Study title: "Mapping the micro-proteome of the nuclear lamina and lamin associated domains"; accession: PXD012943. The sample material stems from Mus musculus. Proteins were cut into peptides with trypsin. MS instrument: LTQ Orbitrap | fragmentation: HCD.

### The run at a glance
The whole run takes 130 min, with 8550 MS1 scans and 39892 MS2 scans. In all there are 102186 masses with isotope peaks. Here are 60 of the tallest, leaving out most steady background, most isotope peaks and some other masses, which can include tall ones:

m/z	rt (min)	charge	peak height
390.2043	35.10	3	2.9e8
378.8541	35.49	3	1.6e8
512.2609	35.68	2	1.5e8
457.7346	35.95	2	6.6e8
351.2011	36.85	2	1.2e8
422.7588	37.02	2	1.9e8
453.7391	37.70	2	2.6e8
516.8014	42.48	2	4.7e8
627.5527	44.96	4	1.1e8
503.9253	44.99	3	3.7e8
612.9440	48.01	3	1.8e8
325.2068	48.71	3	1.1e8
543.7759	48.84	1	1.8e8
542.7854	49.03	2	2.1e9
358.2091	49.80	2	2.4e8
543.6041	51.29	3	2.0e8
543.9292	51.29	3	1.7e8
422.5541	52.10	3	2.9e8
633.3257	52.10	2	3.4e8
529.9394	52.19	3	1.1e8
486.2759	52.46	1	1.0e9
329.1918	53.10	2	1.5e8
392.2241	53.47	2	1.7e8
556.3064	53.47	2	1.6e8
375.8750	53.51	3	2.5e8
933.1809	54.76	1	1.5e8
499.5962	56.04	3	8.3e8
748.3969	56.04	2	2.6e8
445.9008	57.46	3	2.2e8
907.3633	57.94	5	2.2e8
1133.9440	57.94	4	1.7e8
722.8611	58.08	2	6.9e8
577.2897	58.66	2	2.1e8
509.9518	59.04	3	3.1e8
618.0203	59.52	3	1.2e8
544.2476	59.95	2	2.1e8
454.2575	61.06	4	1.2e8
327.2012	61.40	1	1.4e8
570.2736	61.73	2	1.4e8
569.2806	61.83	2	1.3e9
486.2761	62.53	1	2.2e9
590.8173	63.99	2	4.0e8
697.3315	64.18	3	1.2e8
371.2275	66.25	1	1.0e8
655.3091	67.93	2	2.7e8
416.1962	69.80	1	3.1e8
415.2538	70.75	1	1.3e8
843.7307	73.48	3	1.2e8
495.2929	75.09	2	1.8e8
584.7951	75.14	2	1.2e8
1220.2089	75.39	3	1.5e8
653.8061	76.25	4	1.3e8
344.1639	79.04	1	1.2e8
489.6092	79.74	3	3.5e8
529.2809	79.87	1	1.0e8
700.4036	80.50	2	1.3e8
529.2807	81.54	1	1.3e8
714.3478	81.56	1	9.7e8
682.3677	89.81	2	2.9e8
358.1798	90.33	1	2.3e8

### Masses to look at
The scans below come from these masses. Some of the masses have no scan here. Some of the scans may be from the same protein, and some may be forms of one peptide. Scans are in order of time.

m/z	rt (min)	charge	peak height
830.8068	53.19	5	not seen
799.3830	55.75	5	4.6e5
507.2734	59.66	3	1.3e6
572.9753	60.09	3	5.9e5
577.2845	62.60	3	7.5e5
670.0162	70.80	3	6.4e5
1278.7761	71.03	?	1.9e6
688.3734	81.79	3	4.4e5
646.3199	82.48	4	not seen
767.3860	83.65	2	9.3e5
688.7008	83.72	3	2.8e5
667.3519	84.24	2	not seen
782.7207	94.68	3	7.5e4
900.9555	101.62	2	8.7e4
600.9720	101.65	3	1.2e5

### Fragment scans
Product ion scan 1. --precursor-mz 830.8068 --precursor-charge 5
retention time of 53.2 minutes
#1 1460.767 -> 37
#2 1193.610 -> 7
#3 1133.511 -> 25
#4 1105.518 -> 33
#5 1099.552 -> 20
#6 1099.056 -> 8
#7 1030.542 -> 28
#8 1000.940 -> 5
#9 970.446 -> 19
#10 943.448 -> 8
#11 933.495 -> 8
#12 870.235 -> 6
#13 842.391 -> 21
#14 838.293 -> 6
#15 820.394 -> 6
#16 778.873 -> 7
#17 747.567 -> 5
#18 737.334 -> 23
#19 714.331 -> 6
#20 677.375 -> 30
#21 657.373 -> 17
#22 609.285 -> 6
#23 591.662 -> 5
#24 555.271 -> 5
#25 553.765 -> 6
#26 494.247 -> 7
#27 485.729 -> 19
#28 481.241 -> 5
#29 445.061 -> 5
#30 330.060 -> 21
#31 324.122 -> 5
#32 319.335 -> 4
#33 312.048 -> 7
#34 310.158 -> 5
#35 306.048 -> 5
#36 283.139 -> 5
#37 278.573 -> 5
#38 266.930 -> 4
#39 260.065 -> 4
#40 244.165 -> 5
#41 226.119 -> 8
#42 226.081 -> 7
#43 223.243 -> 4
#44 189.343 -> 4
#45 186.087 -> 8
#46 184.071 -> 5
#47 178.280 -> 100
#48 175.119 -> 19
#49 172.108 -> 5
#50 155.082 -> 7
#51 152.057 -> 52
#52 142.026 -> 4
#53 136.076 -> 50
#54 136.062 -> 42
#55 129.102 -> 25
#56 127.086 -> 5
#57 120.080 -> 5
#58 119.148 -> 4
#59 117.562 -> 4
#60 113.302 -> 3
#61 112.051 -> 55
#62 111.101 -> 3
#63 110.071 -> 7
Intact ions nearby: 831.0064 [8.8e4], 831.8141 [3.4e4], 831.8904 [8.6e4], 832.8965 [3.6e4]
Ranked matches:
- RHEAYGQQYPGQGPPTGQPPYGGHQPGLYPQQPNYKR at M+1 [85%]
- RHEAYGQQYPGQ(deam)GPPTGQPPYGGHQPGLYPQQPNYKR [5%]
Either deamidation, or the instrument picked a heavier isotope.
From: AT-rich interactive domain-containing protein 1B (Arid1b, E9Q4N7)
Peak labels (best match): y1 = 175.119, y5 = 677.375, y7 = 933.495, y8 = 1030.542, y9 = 1193.610, y12 = 1460.767, y19++ = 1099.056, b4 = 494.247, b6 = 714.331, b7 = 842.391, b8 = 970.446, b8++ = 485.729, b9 = 1133.511, a9 = 1105.518, internal PGQ = 283.139, internal PPTGQ = 481.241, H immonium = 110.071, Y immonium = 136.076, y19++ isotope = 1099.552

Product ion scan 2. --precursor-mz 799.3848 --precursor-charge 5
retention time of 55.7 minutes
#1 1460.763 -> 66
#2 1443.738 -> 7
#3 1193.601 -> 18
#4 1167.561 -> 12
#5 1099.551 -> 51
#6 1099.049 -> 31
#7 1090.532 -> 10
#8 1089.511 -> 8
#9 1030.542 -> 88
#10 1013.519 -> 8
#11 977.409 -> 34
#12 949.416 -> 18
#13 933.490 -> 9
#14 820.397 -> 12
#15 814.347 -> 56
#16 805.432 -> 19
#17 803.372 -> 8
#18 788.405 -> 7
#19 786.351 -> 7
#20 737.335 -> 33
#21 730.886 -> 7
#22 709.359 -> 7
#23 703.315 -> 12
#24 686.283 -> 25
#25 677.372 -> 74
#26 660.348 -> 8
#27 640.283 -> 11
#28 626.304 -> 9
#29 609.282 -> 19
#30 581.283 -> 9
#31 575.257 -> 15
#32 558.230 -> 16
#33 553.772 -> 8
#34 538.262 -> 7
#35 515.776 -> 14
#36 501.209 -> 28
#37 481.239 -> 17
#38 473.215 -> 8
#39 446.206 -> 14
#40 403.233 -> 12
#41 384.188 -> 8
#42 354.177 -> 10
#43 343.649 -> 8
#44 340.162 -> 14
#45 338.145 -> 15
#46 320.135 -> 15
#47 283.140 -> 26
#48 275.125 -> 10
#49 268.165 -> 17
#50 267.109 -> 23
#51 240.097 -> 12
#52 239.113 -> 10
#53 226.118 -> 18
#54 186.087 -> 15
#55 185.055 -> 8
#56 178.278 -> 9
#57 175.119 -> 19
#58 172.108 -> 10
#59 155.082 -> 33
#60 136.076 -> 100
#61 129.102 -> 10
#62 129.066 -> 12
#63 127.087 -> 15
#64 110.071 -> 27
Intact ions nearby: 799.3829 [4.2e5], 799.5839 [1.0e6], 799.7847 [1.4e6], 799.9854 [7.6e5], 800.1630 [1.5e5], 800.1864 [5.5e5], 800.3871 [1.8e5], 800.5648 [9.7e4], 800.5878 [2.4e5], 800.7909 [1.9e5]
Ranked matches:
- HEAYGQQYPGQGPPTGQPPYGGHQPGLYPQQPNYKR [90%]
From: AT-rich interactive domain-containing protein 1B (Arid1b, E9Q4N7)
Peak labels: y1 = 175.119, y5 = 677.372, y6 = 805.432, y7 = 933.490, y8 = 1030.542, y8++ = 515.776, y9 = 1193.601, y12 = 1460.763, y12++ = 730.886, y19++ = 1099.049, b2 = 267.109, b3 = 338.145, b4 = 501.209, b5 = 558.230, b6 = 686.283, b6++ = 343.649, b7 = 814.347, b8 = 977.409, y5-NH3 = 660.348, y6-NH3 = 788.405, y8-NH3 = 1013.519, y12-NH3 = 1443.738, y19-NH3++ = 1090.532, b3-H2O = 320.135, a2 = 239.113, a4 = 473.215, a7 = 786.351, a8 = 949.416, internal PG-CO = 127.087, internal PG = 155.082, internal GQ = 186.087, internal QP = 226.118, internal PGL = 268.165, internal PGQ = 283.140, internal QPN = 340.162, internal PQQ = 354.177, internal PTGQ = 384.188, internal QYPG = 446.206, internal PPTGQ = 481.239, internal PYGGHQ = 640.283, H immonium = 110.071, Y immonium = 136.076, y19++ isotope = 1099.551

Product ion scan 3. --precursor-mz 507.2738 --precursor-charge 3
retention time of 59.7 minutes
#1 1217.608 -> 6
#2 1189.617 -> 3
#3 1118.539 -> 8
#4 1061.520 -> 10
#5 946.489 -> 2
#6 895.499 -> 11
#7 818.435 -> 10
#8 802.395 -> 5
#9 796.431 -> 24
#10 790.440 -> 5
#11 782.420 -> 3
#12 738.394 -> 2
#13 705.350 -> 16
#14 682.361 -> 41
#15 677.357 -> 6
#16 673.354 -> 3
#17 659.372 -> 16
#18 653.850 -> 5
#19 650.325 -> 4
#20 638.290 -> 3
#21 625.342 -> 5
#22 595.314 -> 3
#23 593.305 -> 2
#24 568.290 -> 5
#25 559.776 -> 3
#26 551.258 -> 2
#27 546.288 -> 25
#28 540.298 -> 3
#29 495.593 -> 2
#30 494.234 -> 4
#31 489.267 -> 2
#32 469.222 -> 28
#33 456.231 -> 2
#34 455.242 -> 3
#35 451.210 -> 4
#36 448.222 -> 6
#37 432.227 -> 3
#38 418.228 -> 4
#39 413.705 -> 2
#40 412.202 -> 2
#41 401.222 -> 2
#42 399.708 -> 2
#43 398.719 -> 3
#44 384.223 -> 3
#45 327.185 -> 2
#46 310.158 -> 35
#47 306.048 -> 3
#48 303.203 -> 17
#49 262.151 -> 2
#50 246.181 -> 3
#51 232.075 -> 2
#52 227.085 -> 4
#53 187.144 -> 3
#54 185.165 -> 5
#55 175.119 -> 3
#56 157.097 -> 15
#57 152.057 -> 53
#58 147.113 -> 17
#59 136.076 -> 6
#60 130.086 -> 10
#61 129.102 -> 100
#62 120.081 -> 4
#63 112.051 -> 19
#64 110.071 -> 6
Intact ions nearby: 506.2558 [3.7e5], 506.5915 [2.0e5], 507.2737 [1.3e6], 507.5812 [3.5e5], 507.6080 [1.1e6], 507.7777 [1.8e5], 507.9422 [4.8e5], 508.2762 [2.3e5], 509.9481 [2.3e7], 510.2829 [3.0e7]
Ranked matches:
- GVGGK(bio)VHIGADGVK [90%]
From: AHNAK nucleoprotein (Ahnak, E9Q616)
Peak labels: y1 = 147.113, y2 = 246.181, y3 = 303.203, y4 = 418.228, y5 = 489.267, y6 = 546.288, y7 = 659.372, y8 = 796.431, y8++ = 398.719, y9 = 895.499, y10++ = 625.342, y11++ = 653.850, y12++ = 682.361, y12+++ = 455.242, b2 = 157.097, b11 = 1217.608, y1-NH3 = 130.086, y12-H2O++ = 673.354, a2 = 129.102, a11 = 1189.617, internal GK(bio) = 412.202, internal GGK(bio) = 469.222, internal VGGK(bio) = 568.290, H immonium = 110.071

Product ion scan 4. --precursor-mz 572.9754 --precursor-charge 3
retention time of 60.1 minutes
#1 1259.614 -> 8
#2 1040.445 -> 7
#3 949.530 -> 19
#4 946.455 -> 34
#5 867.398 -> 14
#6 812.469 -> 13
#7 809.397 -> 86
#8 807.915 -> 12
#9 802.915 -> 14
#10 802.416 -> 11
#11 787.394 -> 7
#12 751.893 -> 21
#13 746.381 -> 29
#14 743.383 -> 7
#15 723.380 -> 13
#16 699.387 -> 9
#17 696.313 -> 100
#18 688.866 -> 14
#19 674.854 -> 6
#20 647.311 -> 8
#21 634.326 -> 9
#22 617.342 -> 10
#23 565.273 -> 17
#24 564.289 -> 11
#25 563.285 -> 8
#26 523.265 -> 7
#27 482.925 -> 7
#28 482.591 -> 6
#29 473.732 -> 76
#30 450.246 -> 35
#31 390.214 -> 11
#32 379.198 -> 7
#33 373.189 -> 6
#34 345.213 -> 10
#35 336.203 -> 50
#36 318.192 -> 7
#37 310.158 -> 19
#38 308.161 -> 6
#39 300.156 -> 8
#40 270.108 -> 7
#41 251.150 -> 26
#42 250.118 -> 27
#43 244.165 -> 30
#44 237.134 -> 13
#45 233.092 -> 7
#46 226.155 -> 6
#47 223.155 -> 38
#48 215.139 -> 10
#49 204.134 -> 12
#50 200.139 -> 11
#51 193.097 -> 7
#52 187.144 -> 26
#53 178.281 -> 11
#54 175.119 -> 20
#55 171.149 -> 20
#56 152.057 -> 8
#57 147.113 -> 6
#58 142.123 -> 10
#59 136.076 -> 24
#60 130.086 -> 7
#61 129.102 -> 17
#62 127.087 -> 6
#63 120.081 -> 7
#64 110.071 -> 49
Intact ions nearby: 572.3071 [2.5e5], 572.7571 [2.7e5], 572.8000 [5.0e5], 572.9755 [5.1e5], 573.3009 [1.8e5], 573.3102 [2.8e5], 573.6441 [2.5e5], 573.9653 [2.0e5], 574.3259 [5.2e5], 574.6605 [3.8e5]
Ranked matches:
- ITGPDANVHLK(bio)TPK [90%]
From: AHNAK nucleoprotein (Ahnak, E9Q616)
Peak labels: y1 = 147.113, y2 = 244.165, y3 = 345.213, y4 = 699.387, y5 = 812.469, y6 = 949.530, y9++ = 617.342, y10++ = 674.854, y11++ = 723.380, y11+++ = 482.591, y12++ = 751.893, y13++ = 802.416, b2 = 215.139, y1-H2O = 129.102, y1-NH3 = 130.086, y2-H2O = 226.155, y12-NH3++ = 743.383, a2 = 187.144, internal GPD = 270.108, H immonium = 110.071, y11+++ isotope = 482.925, y13++ isotope = 802.915

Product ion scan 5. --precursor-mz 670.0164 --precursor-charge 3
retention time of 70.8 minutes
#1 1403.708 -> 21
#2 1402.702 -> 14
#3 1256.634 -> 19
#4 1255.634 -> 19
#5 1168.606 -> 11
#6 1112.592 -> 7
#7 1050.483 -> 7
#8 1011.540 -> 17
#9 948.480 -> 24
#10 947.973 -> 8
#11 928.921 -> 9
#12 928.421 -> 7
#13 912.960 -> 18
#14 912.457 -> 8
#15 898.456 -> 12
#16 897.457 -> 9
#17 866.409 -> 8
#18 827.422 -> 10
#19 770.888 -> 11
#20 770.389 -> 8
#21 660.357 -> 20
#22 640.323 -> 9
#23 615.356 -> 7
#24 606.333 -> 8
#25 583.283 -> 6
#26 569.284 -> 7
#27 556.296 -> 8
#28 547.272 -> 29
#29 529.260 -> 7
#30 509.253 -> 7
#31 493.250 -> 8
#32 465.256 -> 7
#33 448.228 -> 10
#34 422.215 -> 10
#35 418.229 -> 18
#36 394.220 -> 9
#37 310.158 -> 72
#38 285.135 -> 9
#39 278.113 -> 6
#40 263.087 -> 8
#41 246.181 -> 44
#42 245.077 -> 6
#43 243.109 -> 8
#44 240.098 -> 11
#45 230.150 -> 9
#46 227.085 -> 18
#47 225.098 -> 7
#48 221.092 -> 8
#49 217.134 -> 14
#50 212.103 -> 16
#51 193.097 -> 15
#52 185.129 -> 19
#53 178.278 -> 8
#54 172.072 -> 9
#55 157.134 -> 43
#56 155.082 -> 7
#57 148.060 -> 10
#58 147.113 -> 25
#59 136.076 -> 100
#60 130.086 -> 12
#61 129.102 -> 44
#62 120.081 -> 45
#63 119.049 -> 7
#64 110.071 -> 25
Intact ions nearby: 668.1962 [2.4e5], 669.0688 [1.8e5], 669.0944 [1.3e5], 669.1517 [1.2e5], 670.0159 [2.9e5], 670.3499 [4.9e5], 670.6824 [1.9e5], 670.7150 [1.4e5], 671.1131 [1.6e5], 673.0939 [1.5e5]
Ranked matches:
- LAGNLHFSGPK(bio)IEGDVK [85%]
From: AHNAK nucleoprotein (Ahnak, E9Q616)
Peak labels: y1 = 147.113, y2 = 246.181, y4 = 418.229, y5 = 547.272, y6 = 660.357, y8++ = 556.296, y9 = 1168.606, y10 = 1255.634, y11 = 1402.702, y12++ = 770.389, y15++ = 912.457, y16++ = 947.973, b2 = 185.129, b6 = 606.333, b9 = 897.457, y1-H2O = 129.102, y1-NH3 = 130.086, y5-H2O = 529.260, a2 = 157.134, internal AGN = 243.109, internal GNLH = 422.215, internal GPK(bio) = 509.253, internal PK(bio)IEGD = 866.409, H immonium = 110.071, F immonium = 120.081, y12++ isotope = 770.888, y10 isotope = 1256.634, y11 isotope = 1403.708

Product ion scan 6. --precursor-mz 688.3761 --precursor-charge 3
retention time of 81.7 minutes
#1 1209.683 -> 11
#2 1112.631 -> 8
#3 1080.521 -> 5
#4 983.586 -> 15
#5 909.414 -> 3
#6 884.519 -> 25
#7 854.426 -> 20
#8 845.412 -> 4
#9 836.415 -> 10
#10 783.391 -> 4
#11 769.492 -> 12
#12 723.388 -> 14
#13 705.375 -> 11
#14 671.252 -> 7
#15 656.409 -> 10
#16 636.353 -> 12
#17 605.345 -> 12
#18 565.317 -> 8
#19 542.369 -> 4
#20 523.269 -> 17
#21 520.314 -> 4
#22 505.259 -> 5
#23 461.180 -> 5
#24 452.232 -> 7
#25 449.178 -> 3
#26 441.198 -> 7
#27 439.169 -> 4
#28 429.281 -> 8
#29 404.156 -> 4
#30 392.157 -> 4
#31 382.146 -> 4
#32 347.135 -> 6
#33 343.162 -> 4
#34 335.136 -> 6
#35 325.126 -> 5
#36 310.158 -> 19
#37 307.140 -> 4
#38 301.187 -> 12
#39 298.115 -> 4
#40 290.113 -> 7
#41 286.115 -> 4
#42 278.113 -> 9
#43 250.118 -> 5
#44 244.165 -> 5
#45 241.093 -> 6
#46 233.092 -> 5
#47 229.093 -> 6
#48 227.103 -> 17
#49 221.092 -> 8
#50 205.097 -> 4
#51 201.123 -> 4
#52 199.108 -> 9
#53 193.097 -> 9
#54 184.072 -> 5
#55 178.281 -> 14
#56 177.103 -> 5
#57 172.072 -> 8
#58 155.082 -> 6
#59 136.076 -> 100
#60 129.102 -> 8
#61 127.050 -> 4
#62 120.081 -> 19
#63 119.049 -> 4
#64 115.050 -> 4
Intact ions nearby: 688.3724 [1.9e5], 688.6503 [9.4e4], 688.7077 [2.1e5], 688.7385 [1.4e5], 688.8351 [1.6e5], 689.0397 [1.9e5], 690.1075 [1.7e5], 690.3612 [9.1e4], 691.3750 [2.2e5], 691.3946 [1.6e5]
Ranked matches:
- APK(bio)ISMPEVDLNLKGPK [65%]
From: AHNAK nucleoprotein (Ahnak, E9Q616), if the peptide is right
Peak labels: y2 = 244.165, y3 = 301.187, y4 = 429.281, y5 = 542.369, y6 = 656.409, y7 = 769.492, y8 = 884.519, y9 = 983.586, y10 = 1112.631, y11 = 1209.683, y11++ = 605.345, b3 = 523.269, b4 = 636.353, b5 = 723.388, b6 = 854.426, b8 = 1080.521, y1-H2O = 129.102, b3-H2O = 505.259, b5-H2O = 705.375, b6-H2O = 836.415, internal DLN = 343.162, internal PEVD = 441.198, internal PK(bio)I = 565.317, internal PK(bio)ISM = 783.391

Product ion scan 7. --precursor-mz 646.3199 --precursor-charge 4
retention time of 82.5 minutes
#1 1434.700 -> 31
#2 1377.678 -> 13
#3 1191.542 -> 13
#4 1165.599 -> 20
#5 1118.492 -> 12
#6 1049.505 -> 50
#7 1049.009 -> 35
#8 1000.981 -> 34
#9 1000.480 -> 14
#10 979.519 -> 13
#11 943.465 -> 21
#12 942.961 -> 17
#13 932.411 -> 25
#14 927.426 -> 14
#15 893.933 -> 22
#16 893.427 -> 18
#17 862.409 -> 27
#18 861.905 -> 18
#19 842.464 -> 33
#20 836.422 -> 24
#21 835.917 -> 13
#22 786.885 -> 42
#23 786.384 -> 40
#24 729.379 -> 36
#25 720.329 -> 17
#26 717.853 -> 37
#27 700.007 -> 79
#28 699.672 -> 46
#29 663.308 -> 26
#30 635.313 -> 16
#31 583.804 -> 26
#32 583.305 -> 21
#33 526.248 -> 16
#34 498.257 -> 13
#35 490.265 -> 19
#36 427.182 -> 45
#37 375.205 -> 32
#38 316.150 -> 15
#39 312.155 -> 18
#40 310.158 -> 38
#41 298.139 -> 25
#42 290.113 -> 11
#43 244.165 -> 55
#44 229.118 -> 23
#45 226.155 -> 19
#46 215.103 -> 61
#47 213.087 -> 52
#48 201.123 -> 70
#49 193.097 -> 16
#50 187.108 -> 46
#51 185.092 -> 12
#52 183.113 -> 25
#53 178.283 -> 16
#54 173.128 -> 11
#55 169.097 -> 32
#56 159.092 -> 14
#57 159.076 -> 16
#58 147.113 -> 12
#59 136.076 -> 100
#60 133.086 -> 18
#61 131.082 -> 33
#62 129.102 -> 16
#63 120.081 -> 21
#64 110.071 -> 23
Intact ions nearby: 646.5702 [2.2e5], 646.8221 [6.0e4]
Ranked matches:
- VDISAPDVDVHGPDWHLK(bio)MPK [90%]
From: AHNAK nucleoprotein (Ahnak, E9Q616)
Peak labels: y1 = 147.113, y2 = 244.165, y3 = 375.205, y4 = 729.379, y5 = 842.464, y6 = 979.519, y6++ = 490.265, y7 = 1165.599, y9 = 1377.678, y10 = 1434.700, y10++ = 717.853, y11++ = 786.384, y12++ = 835.917, y13++ = 893.427, y14++ = 942.961, y15++ = 1000.480, y16++ = 1049.009, y16+++ = 699.672, b2 = 215.103, b6 = 583.305, y1-H2O = 129.102, y2-H2O = 226.155, a2 = 187.108, internal DIS-H2O = 298.139, internal PDV = 312.155, internal DIS = 316.150, internal PDVD = 427.182, internal PDVDV = 526.248, internal PDVDVH = 663.308, H immonium = 110.071, W immonium = 159.092, y16+++ isotope = 700.007, y11++ isotope = 786.885, y12++ isotope = 836.422, y13++ isotope = 893.933, y14++ isotope = 943.465, y15++ isotope = 1000.981, y16++ isotope = 1049.505

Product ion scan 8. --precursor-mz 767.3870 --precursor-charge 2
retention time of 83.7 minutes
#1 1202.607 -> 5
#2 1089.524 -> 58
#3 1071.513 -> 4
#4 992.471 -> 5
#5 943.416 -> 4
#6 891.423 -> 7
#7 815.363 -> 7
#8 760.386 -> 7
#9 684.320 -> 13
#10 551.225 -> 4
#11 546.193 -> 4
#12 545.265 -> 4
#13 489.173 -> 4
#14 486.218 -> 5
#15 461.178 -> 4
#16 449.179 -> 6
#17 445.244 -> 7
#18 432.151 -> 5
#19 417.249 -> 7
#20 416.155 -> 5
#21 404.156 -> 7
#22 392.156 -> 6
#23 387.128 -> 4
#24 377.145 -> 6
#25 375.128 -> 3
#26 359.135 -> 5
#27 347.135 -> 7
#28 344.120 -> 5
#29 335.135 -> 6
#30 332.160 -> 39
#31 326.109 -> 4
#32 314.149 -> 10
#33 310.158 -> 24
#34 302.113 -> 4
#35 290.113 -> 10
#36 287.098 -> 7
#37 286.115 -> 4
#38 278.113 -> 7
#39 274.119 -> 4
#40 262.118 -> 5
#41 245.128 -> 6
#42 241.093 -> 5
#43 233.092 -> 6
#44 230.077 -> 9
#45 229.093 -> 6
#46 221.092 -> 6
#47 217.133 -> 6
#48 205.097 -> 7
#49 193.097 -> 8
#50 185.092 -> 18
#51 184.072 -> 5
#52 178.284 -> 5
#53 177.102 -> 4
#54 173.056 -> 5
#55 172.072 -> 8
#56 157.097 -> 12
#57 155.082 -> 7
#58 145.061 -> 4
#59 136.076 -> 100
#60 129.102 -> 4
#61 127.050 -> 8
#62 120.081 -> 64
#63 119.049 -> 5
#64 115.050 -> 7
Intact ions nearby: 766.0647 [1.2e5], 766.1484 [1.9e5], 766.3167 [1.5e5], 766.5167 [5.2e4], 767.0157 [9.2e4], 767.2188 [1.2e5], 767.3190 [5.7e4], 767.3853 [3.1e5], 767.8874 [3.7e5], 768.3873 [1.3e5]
Ranked matches:
- SPFLPTMK(bio)MQK [75%]
- SPFLPTMKMQK(bio) [10%]
The fragments leave the site open.
From: AT-rich interactive domain-containing protein 1B (Arid1b, E9Q4N7)
Peak labels (best match): y4 = 760.386, y5 = 891.423, y6 = 992.471, y7 = 1089.524, y7++ = 545.265, y8 = 1202.607, b2 = 185.092, b3 = 332.160, b4 = 445.244, y1-H2O = 129.102, y7-H2O = 1071.513, b3-H2O = 314.149, a2 = 157.097, a4 = 417.249, internal PTMK(bio) = 684.320, internal PTMK(bio)M = 815.363, internal PTMK(bio)MQ = 943.416, F immonium = 120.081

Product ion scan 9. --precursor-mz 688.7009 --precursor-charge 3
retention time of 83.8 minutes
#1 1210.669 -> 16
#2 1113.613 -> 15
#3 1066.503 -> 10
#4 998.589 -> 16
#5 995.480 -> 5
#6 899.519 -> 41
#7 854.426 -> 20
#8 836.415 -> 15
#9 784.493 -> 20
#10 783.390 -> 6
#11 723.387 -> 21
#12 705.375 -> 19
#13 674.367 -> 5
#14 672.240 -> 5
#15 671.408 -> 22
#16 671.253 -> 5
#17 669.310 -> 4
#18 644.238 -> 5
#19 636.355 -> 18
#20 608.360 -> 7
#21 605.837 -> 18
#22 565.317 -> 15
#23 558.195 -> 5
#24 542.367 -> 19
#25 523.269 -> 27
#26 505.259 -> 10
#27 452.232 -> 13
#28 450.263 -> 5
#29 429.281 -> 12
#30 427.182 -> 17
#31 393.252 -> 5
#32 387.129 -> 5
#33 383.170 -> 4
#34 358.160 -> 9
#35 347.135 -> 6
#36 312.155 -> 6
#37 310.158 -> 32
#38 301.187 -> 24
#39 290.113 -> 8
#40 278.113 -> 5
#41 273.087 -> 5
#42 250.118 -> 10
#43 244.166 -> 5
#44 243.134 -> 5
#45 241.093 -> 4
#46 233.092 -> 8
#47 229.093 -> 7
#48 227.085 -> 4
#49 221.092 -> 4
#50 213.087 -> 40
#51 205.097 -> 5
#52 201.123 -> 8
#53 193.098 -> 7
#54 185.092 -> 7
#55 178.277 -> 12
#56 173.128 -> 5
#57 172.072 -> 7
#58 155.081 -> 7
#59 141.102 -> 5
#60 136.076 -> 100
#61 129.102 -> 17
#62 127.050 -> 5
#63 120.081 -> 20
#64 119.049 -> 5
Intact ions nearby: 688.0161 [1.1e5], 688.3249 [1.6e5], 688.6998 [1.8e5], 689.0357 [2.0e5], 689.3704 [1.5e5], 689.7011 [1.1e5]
Ranked matches:
- APK(bio)ISMPDVDLELKGPK [60%]
From: AHNAK nucleoprotein (Ahnak, E9Q616), if the peptide is right
Peak labels: y2 = 244.166, y3 = 301.187, y4 = 429.281, y5 = 542.367, y6 = 671.408, y7 = 784.493, y8 = 899.519, y8++ = 450.263, y9 = 998.589, y10 = 1113.613, y11 = 1210.669, y11++ = 605.837, b3 = 523.269, b4 = 636.355, b5 = 723.387, b6 = 854.426, b8 = 1066.503, y1-H2O = 129.102, b3-H2O = 505.259, b5-H2O = 705.375, b6-H2O = 836.415, a2 = 141.102, a4 = 608.360, internal GP = 155.081, internal IS-CO = 173.128, internal PD-CO = 185.092, internal IS = 201.123, internal PD = 213.087, internal LE = 243.134, internal PDV = 312.155, internal DLE = 358.160, internal PDVD = 427.182, internal PK(bio) = 452.232, internal PK(bio)I = 565.317, internal PDVDLE = 669.310, internal PK(bio)ISM = 783.390

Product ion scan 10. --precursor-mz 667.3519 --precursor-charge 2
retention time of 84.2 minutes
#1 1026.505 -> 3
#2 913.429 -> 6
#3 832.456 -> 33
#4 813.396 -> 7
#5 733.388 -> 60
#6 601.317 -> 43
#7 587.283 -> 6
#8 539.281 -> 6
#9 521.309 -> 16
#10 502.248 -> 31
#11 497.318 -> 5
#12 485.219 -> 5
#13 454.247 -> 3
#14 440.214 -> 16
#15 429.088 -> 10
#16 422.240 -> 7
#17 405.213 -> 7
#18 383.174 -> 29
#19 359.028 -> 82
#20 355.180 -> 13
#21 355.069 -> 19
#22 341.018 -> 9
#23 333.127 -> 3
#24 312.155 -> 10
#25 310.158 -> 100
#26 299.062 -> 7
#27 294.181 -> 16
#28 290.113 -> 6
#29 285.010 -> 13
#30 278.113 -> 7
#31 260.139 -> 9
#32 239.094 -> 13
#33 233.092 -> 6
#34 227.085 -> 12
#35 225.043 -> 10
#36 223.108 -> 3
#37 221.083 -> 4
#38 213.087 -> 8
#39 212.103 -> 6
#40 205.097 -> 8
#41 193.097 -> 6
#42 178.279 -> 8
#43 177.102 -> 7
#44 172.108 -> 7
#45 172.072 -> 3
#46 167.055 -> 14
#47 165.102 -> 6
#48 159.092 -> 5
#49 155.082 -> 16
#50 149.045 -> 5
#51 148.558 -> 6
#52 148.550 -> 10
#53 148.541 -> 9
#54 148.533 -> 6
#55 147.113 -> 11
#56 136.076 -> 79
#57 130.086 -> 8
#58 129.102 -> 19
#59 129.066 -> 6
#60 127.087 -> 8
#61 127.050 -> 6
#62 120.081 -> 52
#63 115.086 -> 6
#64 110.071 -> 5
Ranked matches:
- FK(bio)VPDVQFK [90%]
From: AHNAK nucleoprotein (Ahnak, E9Q616)
Peak labels: y1 = 147.113, y2 = 294.181, y3 = 422.240, y4 = 521.309, y6 = 733.388, y7 = 832.456, b2 = 502.248, b3 = 601.317, b5 = 813.396, y1-H2O = 129.102, y1-NH3 = 130.086, y3-NH3 = 405.213, y5-NH3++ = 310.158, b2-NH3 = 485.219, internal PD = 213.087, internal VPD = 312.155, internal PDVQ = 440.214, internal K(bio)V = 454.247, internal PDVQF = 587.283, F immonium = 120.081

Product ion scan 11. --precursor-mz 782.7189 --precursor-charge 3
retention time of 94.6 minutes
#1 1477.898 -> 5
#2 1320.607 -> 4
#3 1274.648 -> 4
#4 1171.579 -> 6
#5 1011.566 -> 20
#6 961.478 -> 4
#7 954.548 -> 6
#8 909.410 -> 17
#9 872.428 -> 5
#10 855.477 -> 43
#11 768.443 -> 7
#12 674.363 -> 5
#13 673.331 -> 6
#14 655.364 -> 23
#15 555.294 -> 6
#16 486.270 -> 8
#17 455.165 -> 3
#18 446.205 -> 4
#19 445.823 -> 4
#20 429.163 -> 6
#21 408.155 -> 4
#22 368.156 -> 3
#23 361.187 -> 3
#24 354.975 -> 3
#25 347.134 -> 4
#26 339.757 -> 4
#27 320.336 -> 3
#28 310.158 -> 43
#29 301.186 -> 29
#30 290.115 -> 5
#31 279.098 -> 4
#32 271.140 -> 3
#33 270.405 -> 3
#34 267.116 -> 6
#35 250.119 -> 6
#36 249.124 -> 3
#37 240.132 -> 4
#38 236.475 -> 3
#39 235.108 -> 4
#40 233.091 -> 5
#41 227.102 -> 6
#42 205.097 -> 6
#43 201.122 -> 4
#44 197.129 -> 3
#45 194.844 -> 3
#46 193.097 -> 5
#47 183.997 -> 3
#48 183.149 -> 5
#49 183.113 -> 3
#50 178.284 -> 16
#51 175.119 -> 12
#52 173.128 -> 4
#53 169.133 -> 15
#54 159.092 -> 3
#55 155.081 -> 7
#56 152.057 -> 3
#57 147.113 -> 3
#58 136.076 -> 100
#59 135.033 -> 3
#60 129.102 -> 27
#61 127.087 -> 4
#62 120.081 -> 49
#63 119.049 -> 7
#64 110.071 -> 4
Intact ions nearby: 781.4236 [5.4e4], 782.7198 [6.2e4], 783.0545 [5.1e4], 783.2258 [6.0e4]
Ranked matches:
- GPSFNVASPESDFGVSLK(bio)GPK [40%]
From: AHNAK nucleoprotein (Ahnak, E9Q616), if the peptide is right
Peak labels: y1 = 147.113, y3 = 301.186, y4 = 655.364, y5 = 768.443, y6 = 855.477, y7 = 954.548, y8 = 1011.566, b2 = 155.081, b7 = 673.331, y1-H2O = 129.102, a2 = 127.087, internal FNV = 361.187, internal PESD = 429.163, internal PSFN = 446.205, internal SLK(bio) = 555.294, F immonium = 120.081

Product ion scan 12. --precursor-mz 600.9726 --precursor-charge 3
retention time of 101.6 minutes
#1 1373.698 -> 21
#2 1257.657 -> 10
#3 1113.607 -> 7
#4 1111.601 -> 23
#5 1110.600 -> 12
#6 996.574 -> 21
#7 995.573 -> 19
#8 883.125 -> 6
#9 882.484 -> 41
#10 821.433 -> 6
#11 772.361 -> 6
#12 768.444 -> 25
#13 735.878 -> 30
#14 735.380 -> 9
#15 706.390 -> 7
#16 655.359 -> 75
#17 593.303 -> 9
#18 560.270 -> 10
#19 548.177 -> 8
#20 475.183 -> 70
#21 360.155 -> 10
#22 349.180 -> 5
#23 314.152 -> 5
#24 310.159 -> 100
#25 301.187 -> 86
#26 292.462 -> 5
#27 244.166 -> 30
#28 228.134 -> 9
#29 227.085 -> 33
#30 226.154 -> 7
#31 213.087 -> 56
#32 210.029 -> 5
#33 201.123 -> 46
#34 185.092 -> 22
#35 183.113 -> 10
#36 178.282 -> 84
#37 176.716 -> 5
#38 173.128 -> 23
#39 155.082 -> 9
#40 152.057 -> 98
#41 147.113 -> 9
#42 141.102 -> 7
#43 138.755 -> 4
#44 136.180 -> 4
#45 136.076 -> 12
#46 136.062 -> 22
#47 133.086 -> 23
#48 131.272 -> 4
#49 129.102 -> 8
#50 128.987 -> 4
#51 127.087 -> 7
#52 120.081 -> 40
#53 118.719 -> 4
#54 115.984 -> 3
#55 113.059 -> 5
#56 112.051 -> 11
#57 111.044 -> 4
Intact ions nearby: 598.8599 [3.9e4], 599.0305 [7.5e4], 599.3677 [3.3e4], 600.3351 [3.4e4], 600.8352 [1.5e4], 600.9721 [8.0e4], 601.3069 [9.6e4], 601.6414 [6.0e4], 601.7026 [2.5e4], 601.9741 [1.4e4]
Ranked matches:
- ISMPDFDLNLK(bio)GPK [90%]
From: AHNAK nucleoprotein (Ahnak, E9Q616)
Peak labels: y1 = 147.113, y2 = 244.166, y3 = 301.187, y4 = 655.359, y5 = 768.444, y6 = 882.484, y7 = 995.573, y8 = 1110.600, y9 = 1257.657, y11++ = 735.380, b2 = 201.123, y1-H2O = 129.102, y2-H2O = 226.154, b2-H2O = 183.113, b3-H2O = 314.152, a2 = 173.128, internal PDF = 360.155, internal PDFD = 475.183, F immonium = 120.081, y7 isotope = 996.574

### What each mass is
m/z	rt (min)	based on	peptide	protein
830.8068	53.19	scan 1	RHEAYGQQYPGQGPPTGQPPYGGHQPGLYPQQPNYKR at M+1	Arid1b
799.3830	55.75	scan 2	HEAYGQQYPGQGPPTGQPPYGGHQPGLYPQQPNYKR	Arid1b
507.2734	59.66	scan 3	GVGGK(bio)VHIGADGVK	Ahnak
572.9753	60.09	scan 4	ITGPDANVHLK(bio)TPK	Ahnak
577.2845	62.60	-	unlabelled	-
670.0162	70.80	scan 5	LAGNLHFSGPK(bio)IEGDVK	Ahnak
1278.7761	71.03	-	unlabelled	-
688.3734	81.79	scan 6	APK(bio)ISMPEVDLNLKGPK (uncertain)	Ahnak, if the peptide is right
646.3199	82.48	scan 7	VDISAPDVDVHGPDWHLK(bio)MPK	Ahnak
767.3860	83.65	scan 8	SPFLPTMK(bio)MQK (site uncertain)	Arid1b
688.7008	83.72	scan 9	APK(bio)ISMPDVDLELKGPK (uncertain)	Ahnak, if the peptide is right
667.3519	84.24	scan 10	FK(bio)VPDVQFK	Ahnak
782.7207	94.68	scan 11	GPSFNVASPESDFGVSLK(bio)GPK (only a guess)	Ahnak, if the peptide is right
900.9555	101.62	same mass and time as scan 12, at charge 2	ISMPDFDLNLK(bio)GPK	Ahnak
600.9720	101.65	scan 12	ISMPDFDLNLK(bio)GPK	Ahnak

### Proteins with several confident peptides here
- Scans 1, 2 and 8: 3 peptides of AT-rich interactive domain-containing protein 1B (Arid1b, E9Q4N7). These scans cover residues 1395-1431 and 1629-1639 of its 2306 residues.
- Scans 3, 4, 5, 7, 10 and 12: 6 peptides of AHNAK nucleoprotein (Ahnak, E9Q616). These scans cover residues 4237-4250, 4285-4293, 4412-4432, 4694-4707, 5113-5126 and 5386-5402 of its 5656 residues. Scans 6, 9 and 11 may belong here too.